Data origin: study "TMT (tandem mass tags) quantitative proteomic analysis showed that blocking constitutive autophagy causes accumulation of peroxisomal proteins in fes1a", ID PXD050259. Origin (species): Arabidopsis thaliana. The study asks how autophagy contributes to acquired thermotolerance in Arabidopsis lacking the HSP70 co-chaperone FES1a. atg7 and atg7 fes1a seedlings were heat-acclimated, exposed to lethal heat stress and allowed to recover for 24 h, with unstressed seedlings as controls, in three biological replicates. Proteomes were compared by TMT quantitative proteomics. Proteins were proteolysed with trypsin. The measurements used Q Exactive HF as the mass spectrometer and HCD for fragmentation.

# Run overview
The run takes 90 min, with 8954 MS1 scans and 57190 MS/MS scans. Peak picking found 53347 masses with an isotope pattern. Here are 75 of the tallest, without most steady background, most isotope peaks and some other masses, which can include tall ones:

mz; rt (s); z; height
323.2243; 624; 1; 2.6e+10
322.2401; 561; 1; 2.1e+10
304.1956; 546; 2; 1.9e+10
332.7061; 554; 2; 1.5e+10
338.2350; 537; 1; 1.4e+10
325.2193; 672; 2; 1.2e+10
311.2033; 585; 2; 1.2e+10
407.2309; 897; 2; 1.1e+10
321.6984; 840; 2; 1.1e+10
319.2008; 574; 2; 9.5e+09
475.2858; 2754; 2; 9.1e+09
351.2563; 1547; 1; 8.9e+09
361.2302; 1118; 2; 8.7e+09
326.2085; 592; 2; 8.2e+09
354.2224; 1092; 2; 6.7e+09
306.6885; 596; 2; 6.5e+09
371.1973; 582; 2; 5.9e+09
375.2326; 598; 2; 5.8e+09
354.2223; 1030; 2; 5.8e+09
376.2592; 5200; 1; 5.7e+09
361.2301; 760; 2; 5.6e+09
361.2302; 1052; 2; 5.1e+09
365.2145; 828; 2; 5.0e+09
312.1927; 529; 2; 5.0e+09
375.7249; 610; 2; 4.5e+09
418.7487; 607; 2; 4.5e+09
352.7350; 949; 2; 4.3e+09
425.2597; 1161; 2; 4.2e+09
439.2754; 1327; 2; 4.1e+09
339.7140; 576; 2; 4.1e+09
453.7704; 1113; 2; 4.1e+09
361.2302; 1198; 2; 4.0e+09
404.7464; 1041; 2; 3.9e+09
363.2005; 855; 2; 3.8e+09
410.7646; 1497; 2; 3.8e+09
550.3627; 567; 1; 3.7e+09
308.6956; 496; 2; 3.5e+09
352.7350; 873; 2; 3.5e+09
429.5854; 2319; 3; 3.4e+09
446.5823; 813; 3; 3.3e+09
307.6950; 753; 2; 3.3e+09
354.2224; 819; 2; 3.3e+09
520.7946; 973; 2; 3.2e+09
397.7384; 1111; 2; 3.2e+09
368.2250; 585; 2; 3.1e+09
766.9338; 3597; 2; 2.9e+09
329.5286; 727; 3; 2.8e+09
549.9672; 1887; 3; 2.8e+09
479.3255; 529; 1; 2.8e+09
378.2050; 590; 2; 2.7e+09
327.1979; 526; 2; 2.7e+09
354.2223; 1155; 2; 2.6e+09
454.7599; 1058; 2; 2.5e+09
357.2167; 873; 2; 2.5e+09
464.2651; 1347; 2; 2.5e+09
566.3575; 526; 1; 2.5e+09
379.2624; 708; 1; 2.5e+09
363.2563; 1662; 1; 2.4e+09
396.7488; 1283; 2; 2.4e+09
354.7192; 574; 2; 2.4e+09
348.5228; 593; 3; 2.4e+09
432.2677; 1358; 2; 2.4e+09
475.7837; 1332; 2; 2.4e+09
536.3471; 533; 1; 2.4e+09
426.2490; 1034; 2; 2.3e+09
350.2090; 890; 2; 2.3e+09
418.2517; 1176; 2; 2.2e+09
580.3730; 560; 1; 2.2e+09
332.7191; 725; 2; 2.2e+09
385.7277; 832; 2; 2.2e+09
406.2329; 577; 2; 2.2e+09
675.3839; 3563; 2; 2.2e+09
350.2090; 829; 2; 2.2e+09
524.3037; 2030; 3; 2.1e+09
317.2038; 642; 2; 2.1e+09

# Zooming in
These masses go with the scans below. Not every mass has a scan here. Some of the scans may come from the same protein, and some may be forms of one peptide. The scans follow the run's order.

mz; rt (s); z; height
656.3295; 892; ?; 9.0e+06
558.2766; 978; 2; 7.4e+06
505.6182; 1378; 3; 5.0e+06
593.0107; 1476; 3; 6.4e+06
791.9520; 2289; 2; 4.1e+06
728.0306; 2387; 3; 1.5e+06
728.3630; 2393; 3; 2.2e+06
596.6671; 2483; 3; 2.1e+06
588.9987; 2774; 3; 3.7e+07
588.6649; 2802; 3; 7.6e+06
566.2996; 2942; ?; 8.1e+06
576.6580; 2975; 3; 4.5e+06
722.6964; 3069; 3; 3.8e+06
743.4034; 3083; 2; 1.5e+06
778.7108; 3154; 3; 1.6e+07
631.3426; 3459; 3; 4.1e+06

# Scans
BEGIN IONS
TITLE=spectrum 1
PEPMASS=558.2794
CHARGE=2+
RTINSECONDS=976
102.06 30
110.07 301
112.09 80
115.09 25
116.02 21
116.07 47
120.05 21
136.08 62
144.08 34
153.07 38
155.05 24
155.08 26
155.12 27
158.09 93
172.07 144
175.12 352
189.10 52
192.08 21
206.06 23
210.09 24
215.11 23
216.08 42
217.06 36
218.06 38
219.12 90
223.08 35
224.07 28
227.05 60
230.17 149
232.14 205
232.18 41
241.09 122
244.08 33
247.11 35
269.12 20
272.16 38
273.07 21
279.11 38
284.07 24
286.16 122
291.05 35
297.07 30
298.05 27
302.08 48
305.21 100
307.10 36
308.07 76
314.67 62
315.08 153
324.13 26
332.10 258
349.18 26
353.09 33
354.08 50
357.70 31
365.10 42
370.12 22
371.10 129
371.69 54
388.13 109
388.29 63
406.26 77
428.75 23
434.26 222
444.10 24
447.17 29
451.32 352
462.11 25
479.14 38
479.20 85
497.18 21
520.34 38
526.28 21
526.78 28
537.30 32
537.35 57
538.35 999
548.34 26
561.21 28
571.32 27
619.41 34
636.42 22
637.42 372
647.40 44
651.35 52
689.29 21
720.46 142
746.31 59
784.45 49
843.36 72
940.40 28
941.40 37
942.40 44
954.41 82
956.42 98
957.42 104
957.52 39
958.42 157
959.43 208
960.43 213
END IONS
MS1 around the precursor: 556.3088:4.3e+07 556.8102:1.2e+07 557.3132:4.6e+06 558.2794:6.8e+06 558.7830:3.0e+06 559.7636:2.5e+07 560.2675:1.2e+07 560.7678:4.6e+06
Ions assigned: 451.32 y1, 538.35 y2, 637.42 y3, 784.45 y4, 172.07 b2, 332.10 b3, 479.14 b4, 520.34 y2-H2O, 619.41 y3-H2O, 720.46 y4-CH4SO, 155.05 b2-NH3, 315.08 b3-NH3, 462.11 b4-NH3, 144.08 a2, 526.28 precursor-CH4SO^2, 365.10 int GC(+57.02)M(+15.99), 305.21 whole tag
Potential peptides:
  NGC(+57.02)M(+15.99)VSK(+304.21) (confidence 98%)
Source protein: 26S proteasome non-ATPase regulatory subunit 3 homolog A (RPN3A, Q9LNU4) (or a close relative)

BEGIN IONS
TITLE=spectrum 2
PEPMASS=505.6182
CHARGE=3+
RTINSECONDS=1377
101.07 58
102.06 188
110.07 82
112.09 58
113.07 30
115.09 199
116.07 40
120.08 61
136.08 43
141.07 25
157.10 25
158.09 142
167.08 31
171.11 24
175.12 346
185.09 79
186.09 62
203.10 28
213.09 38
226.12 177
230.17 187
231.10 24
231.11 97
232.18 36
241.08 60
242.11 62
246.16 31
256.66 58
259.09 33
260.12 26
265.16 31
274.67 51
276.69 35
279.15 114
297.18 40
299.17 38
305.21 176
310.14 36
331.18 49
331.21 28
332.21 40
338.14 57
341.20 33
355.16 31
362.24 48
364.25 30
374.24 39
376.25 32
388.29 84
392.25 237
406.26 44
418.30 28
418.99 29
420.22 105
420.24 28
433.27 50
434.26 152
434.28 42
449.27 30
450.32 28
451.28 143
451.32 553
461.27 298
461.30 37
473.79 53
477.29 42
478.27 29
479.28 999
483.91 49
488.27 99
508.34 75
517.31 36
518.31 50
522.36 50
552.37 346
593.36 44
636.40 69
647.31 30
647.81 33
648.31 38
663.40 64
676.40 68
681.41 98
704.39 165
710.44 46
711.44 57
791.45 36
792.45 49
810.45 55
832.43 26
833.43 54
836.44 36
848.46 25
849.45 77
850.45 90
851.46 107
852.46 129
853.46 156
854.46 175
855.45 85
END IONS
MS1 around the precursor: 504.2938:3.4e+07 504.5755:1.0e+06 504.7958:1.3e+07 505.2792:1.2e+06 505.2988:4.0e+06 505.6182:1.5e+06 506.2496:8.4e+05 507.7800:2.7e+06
Ions assigned: 451.32 y1, 552.37 y2, 276.69 y2^2, 681.41 y3, 810.45 y4, 392.25 b1, 479.28 b2, 704.39 b4, 833.43 b5, 663.40 y3-H2O, 792.45 y4-H2O, 461.27 b2-H2O, 364.25 a1, 451.28 a2, 676.40 a4, 355.16 int PQE, 101.07 imm(Q), 102.06 imm(E), 305.21 whole tag
Potential peptides:
  (+304.21)-SSPQEETK(+304.21) at M+1 (confidence 99%)
Source protein: SH3 domain-containing protein 1 (SH3P1, Q9C865)

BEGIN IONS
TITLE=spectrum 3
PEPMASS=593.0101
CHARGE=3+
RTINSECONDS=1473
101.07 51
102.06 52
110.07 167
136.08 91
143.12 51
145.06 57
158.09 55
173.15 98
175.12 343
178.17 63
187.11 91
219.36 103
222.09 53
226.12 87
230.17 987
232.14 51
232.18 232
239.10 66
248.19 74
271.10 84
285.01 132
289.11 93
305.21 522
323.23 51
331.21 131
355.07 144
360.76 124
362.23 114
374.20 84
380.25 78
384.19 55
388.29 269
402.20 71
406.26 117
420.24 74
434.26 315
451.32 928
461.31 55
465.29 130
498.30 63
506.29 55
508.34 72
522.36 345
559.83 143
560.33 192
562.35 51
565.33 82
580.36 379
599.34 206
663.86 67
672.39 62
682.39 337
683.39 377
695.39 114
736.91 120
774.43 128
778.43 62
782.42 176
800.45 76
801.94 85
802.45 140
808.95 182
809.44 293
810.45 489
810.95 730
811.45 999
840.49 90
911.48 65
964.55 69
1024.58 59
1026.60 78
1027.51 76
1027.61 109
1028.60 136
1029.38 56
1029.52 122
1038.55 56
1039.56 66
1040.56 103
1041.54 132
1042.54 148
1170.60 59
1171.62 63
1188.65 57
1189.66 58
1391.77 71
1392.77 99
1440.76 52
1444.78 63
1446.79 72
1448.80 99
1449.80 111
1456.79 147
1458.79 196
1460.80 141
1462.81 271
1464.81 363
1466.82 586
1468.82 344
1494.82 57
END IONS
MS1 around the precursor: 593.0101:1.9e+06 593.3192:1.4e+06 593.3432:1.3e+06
Ions assigned: 451.32 y1, 580.36 y2, 695.39 y3, 782.42 y4, 672.39 y6^2, 434.26 b1, 498.30 b3^2, 599.34 b5^2, 663.86 b6^2, 562.35 y2-H2O, 406.26 a1, 102.06 imm(E), 305.21 whole tag
Potential peptides:
  (+304.21)-EK(+304.21)ESDEK(+304.21) (confidence 99%)
Source protein: 26S proteasome non-ATPase regulatory subunit 3 homolog A (RPN3A, Q9LNU4)

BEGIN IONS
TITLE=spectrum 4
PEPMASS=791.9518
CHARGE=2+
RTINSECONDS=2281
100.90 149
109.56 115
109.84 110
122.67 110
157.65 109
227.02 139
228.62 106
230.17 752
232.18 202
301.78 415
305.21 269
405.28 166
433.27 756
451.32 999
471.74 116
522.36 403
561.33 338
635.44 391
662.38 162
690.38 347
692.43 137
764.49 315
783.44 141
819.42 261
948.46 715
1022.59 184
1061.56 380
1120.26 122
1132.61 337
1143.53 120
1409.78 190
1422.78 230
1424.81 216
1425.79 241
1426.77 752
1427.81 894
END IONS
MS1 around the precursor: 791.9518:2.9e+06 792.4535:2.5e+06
Ions assigned: 451.32 y1, 522.36 y2, 635.44 y3, 764.49 y4, 433.27 b1, 561.33 b2, 690.38 b3, 819.42 b4, 948.46 b5, 1132.61 y7-H2O, 405.28 a1, 662.38 a3, 783.44 precursor-NH3^2, 305.21 whole tag
Potential peptides:
  (+304.21)-QQEEELAK(+304.21) (confidence 99%)
Source protein: 26S proteasome non-ATPase regulatory subunit 3 homolog A (RPN3A, Q9LNU4) (or a close relative)

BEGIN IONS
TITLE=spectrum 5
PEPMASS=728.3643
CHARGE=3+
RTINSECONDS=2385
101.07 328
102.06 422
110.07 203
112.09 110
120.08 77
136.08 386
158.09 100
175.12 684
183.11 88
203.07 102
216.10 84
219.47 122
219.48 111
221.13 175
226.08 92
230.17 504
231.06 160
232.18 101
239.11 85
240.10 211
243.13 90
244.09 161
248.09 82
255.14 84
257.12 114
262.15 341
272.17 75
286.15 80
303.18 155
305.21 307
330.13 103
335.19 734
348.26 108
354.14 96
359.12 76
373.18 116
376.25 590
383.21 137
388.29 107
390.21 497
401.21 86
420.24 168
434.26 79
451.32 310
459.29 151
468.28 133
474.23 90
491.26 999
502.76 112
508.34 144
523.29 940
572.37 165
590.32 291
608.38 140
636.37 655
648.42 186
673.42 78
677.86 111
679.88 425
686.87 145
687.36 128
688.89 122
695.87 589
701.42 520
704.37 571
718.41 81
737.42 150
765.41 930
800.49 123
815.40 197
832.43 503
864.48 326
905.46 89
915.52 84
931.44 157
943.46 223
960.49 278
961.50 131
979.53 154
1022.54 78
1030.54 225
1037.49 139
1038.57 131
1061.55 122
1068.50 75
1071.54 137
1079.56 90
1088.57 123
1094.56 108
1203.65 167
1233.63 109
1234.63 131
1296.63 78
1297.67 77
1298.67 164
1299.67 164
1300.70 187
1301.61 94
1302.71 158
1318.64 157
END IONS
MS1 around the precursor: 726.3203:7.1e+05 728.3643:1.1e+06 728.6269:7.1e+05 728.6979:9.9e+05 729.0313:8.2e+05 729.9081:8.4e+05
Ions assigned: 175.12 y1, 303.18 y2, 390.21 y3, 491.26 y4, 590.32 y5, 704.37 y6, 832.43 y7, 960.49 y8, 376.25 b1, 523.29 b2, 636.37 b3, 765.41 b4, 864.48 b5, 158.09 y1-NH3, 286.15 y2-NH3, 373.18 y3-NH3, 474.23 y4-NH3, 815.40 y7-NH3, 943.46 y8-NH3, 459.29 b2-CH4SO, 572.37 b3-CH4SO, 701.42 b4-CH4SO, 800.49 b5-CH4SO, 961.50 b6-H2O, 1030.54 b7-CH4SO, 348.26 a1, 608.38 a3, 737.42 a4, 203.07 int DD-CO, 216.10 int SQ, 231.06 int DD, 243.13 int LE, 244.09 int DQ, 257.12 int QQ, 330.13 int VDD, 359.12 int DDQ, 101.07 imm(Q), 102.06 imm(E), 112.09 imm(R-NH3), 305.21 whole tag
Potential peptides:
  (+304.21)-AM(+15.99)LEVDDQQQNVTSQR at M+1 (confidence 99%)
Source protein: SH3 domain-containing protein 1 (SH3P1, Q9C865)

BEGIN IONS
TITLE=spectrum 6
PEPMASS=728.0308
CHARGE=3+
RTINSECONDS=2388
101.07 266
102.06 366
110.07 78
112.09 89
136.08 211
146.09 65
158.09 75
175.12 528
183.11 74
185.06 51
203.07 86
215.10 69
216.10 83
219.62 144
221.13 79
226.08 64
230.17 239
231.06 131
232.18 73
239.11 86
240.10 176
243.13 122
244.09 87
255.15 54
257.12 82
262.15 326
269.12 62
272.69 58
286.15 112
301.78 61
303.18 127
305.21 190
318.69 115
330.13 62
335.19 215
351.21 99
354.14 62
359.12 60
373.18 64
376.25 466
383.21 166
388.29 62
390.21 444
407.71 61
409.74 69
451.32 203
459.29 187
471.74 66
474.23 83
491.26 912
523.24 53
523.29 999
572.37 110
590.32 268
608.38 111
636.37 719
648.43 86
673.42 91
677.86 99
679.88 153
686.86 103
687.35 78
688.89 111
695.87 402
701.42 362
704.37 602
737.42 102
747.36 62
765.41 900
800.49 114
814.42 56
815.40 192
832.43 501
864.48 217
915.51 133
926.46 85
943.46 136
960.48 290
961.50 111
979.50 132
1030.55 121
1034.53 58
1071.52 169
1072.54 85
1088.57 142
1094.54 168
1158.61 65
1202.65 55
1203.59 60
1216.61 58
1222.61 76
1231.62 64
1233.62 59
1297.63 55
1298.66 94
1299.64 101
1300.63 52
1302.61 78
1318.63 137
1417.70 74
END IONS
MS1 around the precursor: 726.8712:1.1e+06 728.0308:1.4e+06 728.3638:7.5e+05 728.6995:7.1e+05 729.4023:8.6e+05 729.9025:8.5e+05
Ions assigned: 175.12 y1, 303.18 y2, 390.21 y3, 491.26 y4, 590.32 y5, 704.37 y6, 832.43 y7, 960.48 y8, 376.25 b1, 523.29 b2, 636.37 b3, 765.41 b4, 864.48 b5, 979.50 b6, 1094.54 b7, 158.09 y1-NH3, 286.15 y2-NH3, 373.18 y3-NH3, 474.23 y4-NH3, 687.35 y6-NH3, 814.42 y7-H2O, 815.40 y7-NH3, 407.71 y7-H2O^2, 943.46 y8-NH3, 471.74 y8-H2O^2, 1071.52 y9-NH3, 459.29 b2-CH4SO, 572.37 b3-CH4SO, 701.42 b4-CH4SO, 800.49 b5-CH4SO, 915.51 b6-CH4SO, 961.50 b6-H2O, 608.38 a3, 737.42 a4, 203.07 int DD-CO, 215.10 int VD, 216.10 int SQ, 231.06 int DD, 243.13 int LE, 244.09 int DQ, 257.12 int QQ, 330.13 int VDD, 359.12 int DDQ, 101.07 imm(Q), 102.06 imm(E), 112.09 imm(R-NH3), 305.21 whole tag
Potential peptides:
  (+304.21)-AM(+15.99)LEVDDQQQNVTSQR (confidence 99%)
Source protein: SH3 domain-containing protein 1 (SH3P1, Q9C865)

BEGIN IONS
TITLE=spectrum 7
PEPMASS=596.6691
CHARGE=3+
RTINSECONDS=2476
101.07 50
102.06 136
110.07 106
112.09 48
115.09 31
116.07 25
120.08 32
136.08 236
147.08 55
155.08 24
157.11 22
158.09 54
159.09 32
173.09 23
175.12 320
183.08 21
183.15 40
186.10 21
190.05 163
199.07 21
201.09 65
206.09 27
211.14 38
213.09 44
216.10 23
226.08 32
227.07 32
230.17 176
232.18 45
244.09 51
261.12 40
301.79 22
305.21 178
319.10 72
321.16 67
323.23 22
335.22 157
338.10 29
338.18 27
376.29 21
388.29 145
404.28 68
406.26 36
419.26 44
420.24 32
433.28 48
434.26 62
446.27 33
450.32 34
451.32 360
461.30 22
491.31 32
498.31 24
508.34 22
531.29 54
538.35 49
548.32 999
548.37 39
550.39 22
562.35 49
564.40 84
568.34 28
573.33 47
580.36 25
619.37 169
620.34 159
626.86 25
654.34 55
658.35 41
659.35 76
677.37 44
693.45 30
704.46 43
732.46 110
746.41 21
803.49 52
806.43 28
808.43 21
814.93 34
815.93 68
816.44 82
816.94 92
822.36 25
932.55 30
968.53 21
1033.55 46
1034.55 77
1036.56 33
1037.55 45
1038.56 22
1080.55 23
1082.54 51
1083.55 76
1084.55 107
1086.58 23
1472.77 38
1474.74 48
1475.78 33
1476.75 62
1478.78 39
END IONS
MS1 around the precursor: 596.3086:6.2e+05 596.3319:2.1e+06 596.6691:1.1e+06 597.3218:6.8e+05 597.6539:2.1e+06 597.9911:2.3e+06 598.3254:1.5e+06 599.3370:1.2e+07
Ions assigned: 175.12 y1, 338.18 y2, 548.32 y4, 677.37 y8^2, 434.26 b1, 498.31 b3^2, 620.34 b5^2, 157.11 y1-H2O, 158.09 y1-NH3, 321.16 y2-NH3, 531.29 y4-NH3, 406.26 a1, 806.43 int EK(+304.21)ED, 102.06 imm(E), 112.09 imm(R-NH3), 136.08 imm(Y), 305.21 whole tag
Potential peptides:
  (+304.21)-EEK(+304.21)EDPLYR at M+1 (confidence 95%)
Source protein: Histone acetyltransferase type B catalytic subunit (HAG2, Q9FJT8)

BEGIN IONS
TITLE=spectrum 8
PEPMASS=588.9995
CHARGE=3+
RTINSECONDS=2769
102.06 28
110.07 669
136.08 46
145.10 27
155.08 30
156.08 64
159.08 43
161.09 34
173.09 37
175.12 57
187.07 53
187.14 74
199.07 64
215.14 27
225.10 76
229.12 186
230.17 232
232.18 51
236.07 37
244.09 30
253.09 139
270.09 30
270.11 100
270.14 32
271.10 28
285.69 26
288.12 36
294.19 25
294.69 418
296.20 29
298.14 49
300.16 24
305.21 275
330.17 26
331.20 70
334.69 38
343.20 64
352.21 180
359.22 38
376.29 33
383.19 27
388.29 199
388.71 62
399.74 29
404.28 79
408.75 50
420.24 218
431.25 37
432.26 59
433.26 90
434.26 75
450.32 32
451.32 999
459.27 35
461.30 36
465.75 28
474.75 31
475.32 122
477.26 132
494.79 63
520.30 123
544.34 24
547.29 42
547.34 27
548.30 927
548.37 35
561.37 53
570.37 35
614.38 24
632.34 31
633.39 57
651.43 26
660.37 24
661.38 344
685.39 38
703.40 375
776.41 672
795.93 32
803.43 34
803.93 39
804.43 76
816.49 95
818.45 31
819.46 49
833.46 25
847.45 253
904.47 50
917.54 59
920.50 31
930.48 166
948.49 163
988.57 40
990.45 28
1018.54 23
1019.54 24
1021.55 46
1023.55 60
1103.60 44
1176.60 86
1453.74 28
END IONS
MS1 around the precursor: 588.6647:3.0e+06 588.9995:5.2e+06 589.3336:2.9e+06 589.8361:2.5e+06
Ions assigned: 451.32 y1, 294.69 y2^2, 703.40 y3, 352.21 y3^2, 816.49 y4, 408.75 y4^2, 917.54 y5, 459.27 y5^2, 988.57 y6, 494.79 y6^2, 1103.60 y7, 420.24 b1, 477.26 b2, 548.30 b3, 661.38 b4, 776.41 b5, 847.45 b6, 948.49 b7, 1176.60 b9, 570.37 y2-H2O, 685.39 y3-H2O, 343.20 y3-H2O^2, 399.74 y4-H2O^2, 930.48 b7-H2O, 520.30 a3, 633.39 a4, 819.46 a6, 920.50 a7, 145.10 int AT-CO, 155.08 int AT-H2O, 159.08 int DA-CO, 173.09 int AT, 187.07 int DA, 187.14 int TI-CO, 215.14 int TI, 225.10 int DH-CO, 229.12 int ID, 253.09 int DH, 270.11 int DAT-H2O, 288.12 int DAT, 300.16 int AID, 330.17 int TID, 110.07 imm(H), 305.21 whole tag
Potential peptides:
  (+304.21)-DGAIDATIDHK(+304.21) at M+1 (confidence 99%)
Source protein: 26S proteasome non-ATPase regulatory subunit 3 homolog A (RPN3A, Q9LNU4) (or a close relative)

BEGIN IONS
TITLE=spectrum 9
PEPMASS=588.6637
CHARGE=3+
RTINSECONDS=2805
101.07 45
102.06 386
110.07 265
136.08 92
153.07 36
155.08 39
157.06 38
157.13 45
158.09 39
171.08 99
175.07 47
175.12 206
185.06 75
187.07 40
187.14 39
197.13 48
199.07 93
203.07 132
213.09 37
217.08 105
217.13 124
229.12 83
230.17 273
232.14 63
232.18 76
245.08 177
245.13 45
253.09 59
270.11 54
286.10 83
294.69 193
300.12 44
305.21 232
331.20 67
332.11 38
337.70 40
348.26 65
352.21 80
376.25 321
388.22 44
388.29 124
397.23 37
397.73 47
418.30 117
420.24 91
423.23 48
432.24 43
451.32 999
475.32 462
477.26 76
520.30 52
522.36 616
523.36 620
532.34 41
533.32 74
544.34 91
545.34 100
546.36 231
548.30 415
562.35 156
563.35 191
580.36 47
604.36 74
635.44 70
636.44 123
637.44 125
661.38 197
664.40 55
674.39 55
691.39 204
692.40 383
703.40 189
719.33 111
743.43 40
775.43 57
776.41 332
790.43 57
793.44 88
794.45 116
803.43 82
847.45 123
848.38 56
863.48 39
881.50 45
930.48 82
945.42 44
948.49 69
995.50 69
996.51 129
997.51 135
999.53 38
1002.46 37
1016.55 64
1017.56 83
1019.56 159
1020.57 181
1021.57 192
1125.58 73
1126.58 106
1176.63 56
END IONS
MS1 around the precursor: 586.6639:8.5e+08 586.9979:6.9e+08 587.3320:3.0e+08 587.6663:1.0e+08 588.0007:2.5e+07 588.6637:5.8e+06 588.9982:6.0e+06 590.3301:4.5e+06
Ions assigned: 451.32 y1, 294.69 y2^2, 703.40 y3, 352.21 y3^2, 420.24 b1, 477.26 b2, 548.30 b3, 661.38 b4, 776.41 b5, 847.45 b6, 948.49 b7, 930.48 b7-H2O, 520.30 a3, 110.07 imm(H), 305.21 whole tag
Potential peptides:
  (+304.21)-DGAIDATIDHK(+304.21) (confidence 99%)
Source protein: 26S proteasome non-ATPase regulatory subunit 3 homolog A (RPN3A, Q9LNU4) (or a close relative)

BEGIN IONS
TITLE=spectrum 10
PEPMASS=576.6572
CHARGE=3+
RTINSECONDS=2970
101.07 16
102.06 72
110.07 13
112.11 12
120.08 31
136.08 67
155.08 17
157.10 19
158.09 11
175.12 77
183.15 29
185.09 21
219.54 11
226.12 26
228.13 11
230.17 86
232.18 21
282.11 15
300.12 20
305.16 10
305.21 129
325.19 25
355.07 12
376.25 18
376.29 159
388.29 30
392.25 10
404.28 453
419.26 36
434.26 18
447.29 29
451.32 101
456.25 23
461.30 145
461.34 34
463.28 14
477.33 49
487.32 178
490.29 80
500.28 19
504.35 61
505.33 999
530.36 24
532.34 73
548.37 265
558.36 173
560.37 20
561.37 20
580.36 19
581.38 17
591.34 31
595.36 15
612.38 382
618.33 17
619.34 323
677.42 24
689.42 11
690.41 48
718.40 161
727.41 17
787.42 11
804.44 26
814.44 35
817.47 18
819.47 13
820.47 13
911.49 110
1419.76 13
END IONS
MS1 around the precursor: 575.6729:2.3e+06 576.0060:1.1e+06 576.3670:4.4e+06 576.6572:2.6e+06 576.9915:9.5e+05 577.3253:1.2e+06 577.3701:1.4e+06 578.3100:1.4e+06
Ions assigned: 175.12 y1, 612.38 y5, 727.41 y6, 814.44 y7, 911.49 y8, 456.25 y8^2, 419.26 b1, 490.29 b2, 619.34 b3, 718.40 b4, 817.47 b5, 158.09 y1-NH3, 595.36 y5-NH3, 591.34 a3, 690.41 a4, 282.11 int PSD-H2O, 300.12 int PSD, 325.19 int PQV, 101.07 imm(Q), 102.06 imm(E), 305.21 whole tag
Potential peptides:
  (+304.21)-NAEVVPSDPQVIR (confidence 99%)
Source protein: Histone acetyltransferase type B catalytic subunit (HAG2, Q9FJT8)

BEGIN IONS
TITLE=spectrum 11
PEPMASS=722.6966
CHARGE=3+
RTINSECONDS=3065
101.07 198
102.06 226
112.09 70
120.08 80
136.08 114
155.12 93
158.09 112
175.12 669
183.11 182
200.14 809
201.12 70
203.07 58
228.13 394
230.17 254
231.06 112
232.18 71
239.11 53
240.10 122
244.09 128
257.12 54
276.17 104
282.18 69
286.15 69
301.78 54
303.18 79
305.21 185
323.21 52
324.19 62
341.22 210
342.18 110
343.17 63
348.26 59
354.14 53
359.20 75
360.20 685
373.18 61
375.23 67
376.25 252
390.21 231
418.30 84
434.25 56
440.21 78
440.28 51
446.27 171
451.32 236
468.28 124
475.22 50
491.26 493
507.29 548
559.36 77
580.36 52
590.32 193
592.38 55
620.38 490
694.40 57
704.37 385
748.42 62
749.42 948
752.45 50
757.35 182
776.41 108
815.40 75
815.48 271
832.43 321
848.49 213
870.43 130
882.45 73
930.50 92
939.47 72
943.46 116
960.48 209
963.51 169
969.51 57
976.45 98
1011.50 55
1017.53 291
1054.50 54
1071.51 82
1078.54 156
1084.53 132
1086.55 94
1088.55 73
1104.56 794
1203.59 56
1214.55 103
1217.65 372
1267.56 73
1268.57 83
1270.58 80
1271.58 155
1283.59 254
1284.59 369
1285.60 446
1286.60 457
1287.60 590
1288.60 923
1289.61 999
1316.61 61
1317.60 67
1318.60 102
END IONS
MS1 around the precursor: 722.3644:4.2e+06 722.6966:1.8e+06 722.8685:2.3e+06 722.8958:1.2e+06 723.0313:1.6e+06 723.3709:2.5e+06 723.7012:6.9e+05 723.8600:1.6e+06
Against scan 6, the neutral mass is about 16.00 Da lighter. Shared peaks include scan 6's y1, y2, y3, y4, y5, y6, y7 and y8. Shifted by that mass: scan 6's b2 to 507.29, b3 to 620.38, b4 to 749.42, b5 to 848.49, b6 to 963.51.
Ions assigned: 175.12 y1, 303.18 y2, 390.21 y3, 491.26 y4, 590.32 y5, 704.37 y6, 832.43 y7, 960.48 y8, 1088.55 y9, 1318.60 y11, 376.25 b1, 507.29 b2, 620.38 b3, 749.42 b4, 848.49 b5, 963.51 b6, 1078.54 b7, 158.09 y1-NH3, 286.15 y2-NH3, 373.18 y3-NH3, 815.40 y7-NH3, 943.46 y8-NH3, 1071.51 y9-NH3, 348.26 a1, 592.38 a3, 342.18 int QNV, 101.07 imm(Q), 102.06 imm(E), 112.09 imm(R-NH3), 305.21 whole tag
Potential peptides:
  (+304.21)-AMLEVDDQQQNVTSQR (confidence 99%)
Source protein: SH3 domain-containing protein 1 (SH3P1, Q9C865)
Another precursor seems to contribute: (+304.21)-YC(+57.02)ELVDNAR (2+), giving 360.20 y3, 475.22 y4, 757.35 b3, 870.43 b4, 976.45 y8, 1084.53 b6

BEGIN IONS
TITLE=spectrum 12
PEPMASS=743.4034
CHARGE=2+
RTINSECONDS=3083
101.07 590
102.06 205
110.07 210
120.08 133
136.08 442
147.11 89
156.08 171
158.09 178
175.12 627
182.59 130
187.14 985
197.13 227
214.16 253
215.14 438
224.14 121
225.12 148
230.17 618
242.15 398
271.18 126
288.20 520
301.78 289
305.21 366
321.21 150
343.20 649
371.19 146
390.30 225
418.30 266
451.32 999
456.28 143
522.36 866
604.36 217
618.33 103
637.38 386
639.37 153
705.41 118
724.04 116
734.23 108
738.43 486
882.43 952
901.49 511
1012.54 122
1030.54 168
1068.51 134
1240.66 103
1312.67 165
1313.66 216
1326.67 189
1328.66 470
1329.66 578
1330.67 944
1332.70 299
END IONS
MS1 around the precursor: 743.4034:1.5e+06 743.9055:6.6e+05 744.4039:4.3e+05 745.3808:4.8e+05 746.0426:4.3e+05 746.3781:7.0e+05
Ions assigned: 451.32 y1, 522.36 y2, 637.38 y3, 738.43 y4, 901.49 y5, 1030.54 y6, 215.14 b2, 343.20 b3, 456.28 b4, 197.13 b2-H2O, 187.14 a2, 371.19 int QLE, 101.07 imm(Q), 102.06 imm(E), 136.08 imm(Y), 305.21 whole tag
Potential peptides:
  TIQLEYTDAK(+304.21) (confidence 90%)
Source protein: 26S proteasome non-ATPase regulatory subunit 3 homolog A (RPN3A, Q9LNU4) (or a close relative)

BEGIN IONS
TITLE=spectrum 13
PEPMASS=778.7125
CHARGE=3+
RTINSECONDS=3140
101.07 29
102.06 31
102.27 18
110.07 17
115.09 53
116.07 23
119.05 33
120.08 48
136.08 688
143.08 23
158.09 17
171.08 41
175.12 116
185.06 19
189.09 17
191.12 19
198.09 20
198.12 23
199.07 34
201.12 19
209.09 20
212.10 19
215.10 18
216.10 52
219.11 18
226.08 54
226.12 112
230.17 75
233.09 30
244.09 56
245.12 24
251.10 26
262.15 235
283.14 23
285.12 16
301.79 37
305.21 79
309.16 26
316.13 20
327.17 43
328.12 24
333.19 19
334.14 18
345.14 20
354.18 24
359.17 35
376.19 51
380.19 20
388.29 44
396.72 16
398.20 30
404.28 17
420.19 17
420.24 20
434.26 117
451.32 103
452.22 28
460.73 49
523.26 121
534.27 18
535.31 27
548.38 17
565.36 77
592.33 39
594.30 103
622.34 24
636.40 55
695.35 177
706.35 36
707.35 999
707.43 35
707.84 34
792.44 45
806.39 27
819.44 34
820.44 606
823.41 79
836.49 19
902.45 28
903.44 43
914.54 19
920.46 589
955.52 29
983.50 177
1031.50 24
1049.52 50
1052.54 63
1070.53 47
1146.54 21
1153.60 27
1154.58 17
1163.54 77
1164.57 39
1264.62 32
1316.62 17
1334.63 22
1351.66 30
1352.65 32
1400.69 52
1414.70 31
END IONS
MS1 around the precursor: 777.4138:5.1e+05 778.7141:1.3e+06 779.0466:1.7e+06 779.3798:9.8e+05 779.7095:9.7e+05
Ions assigned: 175.12 y1, 262.15 y2, 376.19 y3, 523.26 y4, 594.30 y5, 695.35 y6, 823.41 y7, 920.46 y8, 460.73 y8^2, 1163.54 y10, 434.26 b1, 535.31 b2, 592.33 b3, 707.35 b4, 820.44 b5, 983.50 b6, 1070.53 b7, 158.09 y1-NH3, 245.12 y2-NH3, 359.17 y3-NH3, 806.39 y7-NH3, 902.45 y8-H2O, 452.22 y8-NH3^2, 1031.50 y9-H2O, 792.44 a5, 171.08 int ST-H2O, 189.09 int ST, 191.12 int AF-CO, 198.09 int TN-H2O, 198.12 int PQ-CO, 216.10 int TN, 219.11 int AF, 226.08 int NE-H2O, 226.12 int PQ, 233.09 int YS-H2O, 244.09 int NE, 251.10 int YS, 309.16 int PQT-H2O, 327.17 int PQT, 345.14 int TNE, 398.20 int PQTA, 420.19 int AFNS, 101.07 imm(Q), 102.06 imm(E), 120.08 imm(F), 136.08 imm(Y), 305.21 whole tag
Potential peptides:
  (+304.21)-ETGDIYSTNEPQTAFNSR (confidence 99%)
Source protein: 26S proteasome non-ATPase regulatory subunit 3 homolog A (RPN3A, Q9LNU4) (or a close relative)

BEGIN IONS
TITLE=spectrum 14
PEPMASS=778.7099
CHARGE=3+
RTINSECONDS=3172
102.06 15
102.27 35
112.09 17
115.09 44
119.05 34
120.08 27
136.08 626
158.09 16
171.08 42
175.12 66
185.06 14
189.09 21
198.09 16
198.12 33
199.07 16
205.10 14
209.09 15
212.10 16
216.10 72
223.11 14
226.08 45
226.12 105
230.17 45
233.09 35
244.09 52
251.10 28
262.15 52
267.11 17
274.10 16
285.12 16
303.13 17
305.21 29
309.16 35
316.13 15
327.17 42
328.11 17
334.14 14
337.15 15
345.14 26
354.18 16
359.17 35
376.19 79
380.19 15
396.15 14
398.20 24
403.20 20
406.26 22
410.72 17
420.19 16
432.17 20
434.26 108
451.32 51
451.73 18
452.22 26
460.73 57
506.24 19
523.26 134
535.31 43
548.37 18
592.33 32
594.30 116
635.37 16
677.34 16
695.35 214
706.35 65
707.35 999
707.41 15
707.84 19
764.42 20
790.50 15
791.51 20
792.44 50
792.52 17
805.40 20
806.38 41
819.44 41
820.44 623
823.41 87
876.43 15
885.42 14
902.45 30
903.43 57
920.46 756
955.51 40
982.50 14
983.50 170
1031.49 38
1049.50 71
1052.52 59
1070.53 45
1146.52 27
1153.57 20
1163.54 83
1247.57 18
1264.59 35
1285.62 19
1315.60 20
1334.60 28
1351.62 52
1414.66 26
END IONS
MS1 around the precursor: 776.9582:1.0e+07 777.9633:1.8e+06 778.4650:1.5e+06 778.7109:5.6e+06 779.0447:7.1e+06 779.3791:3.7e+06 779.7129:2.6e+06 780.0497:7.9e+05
The same precursor as scan 13. The peaks in common include scan 13's y3, y4, y5, y6, y7, y8, y8^2 and y10.
Ions assigned: 175.12 y1, 262.15 y2, 376.19 y3, 523.26 y4, 594.30 y5, 695.35 y6, 823.41 y7, 920.46 y8, 460.73 y8^2, 1049.50 y9, 1163.54 y10, 1264.59 y11, 1351.62 y12, 434.26 b1, 535.31 b2, 592.33 b3, 707.35 b4, 820.44 b5, 983.50 b6, 1070.53 b7, 1285.62 b9, 1414.66 b10, 158.09 y1-NH3, 359.17 y3-NH3, 506.24 y4-NH3, 677.34 y6-H2O, 805.40 y7-H2O, 806.38 y7-NH3, 403.20 y7-H2O^2, 902.45 y8-H2O, 903.43 y8-NH3, 451.73 y8-H2O^2, 452.22 y8-NH3^2, 1031.49 y9-H2O, 1146.52 y10-NH3, 1247.57 y11-NH3, 1334.60 y12-NH3, 1052.52 b7-H2O, 1153.57 b8-H2O, 406.26 a1, 792.44 a5, 955.51 a6, 171.08 int ST-H2O, 189.09 int ST, 198.09 int TN-H2O, 198.12 int PQ-CO, 216.10 int TN, 223.11 int YS-CO, 226.08 int NE-H2O, 226.12 int PQ, 233.09 int YS-H2O, 244.09 int NE, 251.10 int YS, 274.10 int TGD, 285.12 int STN-H2O, 303.13 int STN, 309.16 int PQT-H2O, 327.17 int PQT, 345.14 int TNE, 398.20 int PQTA, 420.19 int AFNS, 432.17 int STNE, 102.06 imm(E), 112.09 imm(R-NH3), 120.08 imm(F), 136.08 imm(Y), 305.21 whole tag
Potential peptides:
  (+304.21)-ETGDIYSTNEPQTAFNSR (confidence 99%)
Source protein: 26S proteasome non-ATPase regulatory subunit 3 homolog A (RPN3A, Q9LNU4) (or a close relative)

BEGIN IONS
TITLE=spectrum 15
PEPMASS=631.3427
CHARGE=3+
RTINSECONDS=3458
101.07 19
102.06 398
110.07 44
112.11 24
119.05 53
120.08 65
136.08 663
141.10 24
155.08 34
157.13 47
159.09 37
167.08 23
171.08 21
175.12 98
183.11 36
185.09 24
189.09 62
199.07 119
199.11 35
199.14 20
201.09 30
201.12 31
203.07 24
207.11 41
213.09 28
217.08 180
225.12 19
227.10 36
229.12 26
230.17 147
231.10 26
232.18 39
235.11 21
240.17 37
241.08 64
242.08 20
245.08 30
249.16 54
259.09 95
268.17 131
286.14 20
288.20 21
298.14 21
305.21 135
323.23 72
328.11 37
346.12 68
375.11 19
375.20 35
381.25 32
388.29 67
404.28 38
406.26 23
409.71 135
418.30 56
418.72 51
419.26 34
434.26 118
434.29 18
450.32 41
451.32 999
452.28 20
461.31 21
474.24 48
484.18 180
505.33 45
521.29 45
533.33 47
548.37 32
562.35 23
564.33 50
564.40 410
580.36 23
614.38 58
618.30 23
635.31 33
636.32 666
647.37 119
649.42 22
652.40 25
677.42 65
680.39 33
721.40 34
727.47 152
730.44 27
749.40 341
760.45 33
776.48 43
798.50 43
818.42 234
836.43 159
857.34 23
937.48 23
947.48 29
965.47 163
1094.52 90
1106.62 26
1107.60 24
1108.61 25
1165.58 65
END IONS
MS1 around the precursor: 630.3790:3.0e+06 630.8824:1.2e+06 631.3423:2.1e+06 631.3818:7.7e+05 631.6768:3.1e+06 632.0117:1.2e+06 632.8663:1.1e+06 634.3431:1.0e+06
Ions assigned: 451.32 y1, 564.40 y2, 727.47 y3, 798.50 y4, 434.26 b1, 521.29 b2, 636.32 b3, 749.40 b4, 836.43 b5, 965.47 b6, 1094.52 b7, 434.29 y1-NH3, 618.30 b3-H2O, 818.42 b5-H2O, 406.26 a1, 721.40 a4, 937.48 a6, 183.11 int IS-H2O, 189.09 int SE-CO, 199.07 int SE-H2O, 201.09 int EA, 201.12 int IS, 203.07 int SD, 207.11 int AY-CO, 217.08 int SE, 229.12 int DI, 231.10 int EE-CO, 235.11 int AY, 241.08 int EE-H2O, 259.09 int EE, 328.11 int SEE-H2O, 346.12 int SEE, 102.06 imm(E), 136.08 imm(Y), 305.21 whole tag
Potential peptides:
  (+304.21)-ESDISEEAYIK(+304.21) (confidence 99%)
Source protein: SH3 domain-containing protein 1 (SH3P1, Q9C865)

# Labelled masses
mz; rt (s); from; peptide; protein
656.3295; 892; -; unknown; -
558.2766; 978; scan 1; NGC(+57.02)M(+15.99)VSK(+304.21); RPN3A (or a close relative)
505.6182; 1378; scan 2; (+304.21)-SSPQEETK(+304.21) at M+1; SH3P1
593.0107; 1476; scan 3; (+304.21)-EK(+304.21)ESDEK(+304.21); RPN3A
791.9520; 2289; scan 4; (+304.21)-QQEEELAK(+304.21); RPN3A (or a close relative)
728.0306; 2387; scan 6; (+304.21)-AM(+15.99)LEVDDQQQNVTSQR; SH3P1
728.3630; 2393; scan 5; (+304.21)-AM(+15.99)LEVDDQQQNVTSQR at M+1; SH3P1
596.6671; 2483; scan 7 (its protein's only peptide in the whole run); (+304.21)-EEK(+304.21)EDPLYR at M+1; HAG2 (rests on one peptide)
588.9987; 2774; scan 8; (+304.21)-DGAIDATIDHK(+304.21) at M+1; RPN3A (or a close relative)
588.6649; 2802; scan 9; (+304.21)-DGAIDATIDHK(+304.21); RPN3A (or a close relative)
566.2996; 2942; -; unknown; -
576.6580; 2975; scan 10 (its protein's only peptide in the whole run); (+304.21)-NAEVVPSDPQVIR; HAG2 (rests on one peptide)
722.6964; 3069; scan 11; (+304.21)-AMLEVDDQQQNVTSQR; SH3P1
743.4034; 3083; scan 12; TIQLEYTDAK(+304.21); RPN3A (or a close relative)
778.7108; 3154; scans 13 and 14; (+304.21)-ETGDIYSTNEPQTAFNSR; RPN3A (or a close relative)
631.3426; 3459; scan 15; (+304.21)-ESDISEEAYIK(+304.21); SH3P1

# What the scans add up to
- Scans 1, 3, 4, 8, 9, 12, 13 and 14: 6 peptides of 26S proteasome non-ATPase regulatory subunit 3 homolog A (RPN3A, Q9LNU4). These scans cover residues 251-260, 400-435, 459-465 and 471-478 of its 488 residues. 5 of the peptides could also come from a close relative.
- Scans 2, 5, 6, 11 and 15: 3 peptides of SH3 domain-containing protein 1 (SH3P1, Q9C865). These scans cover residues 178-188, 213-228 and 325-332 of its 439 residues.
- Scans 7 and 10: 2 peptides of Histone acetyltransferase type B catalytic subunit (HAG2, Q9FJT8). These scans cover residues 159-171 and 217-225 of its 467 residues.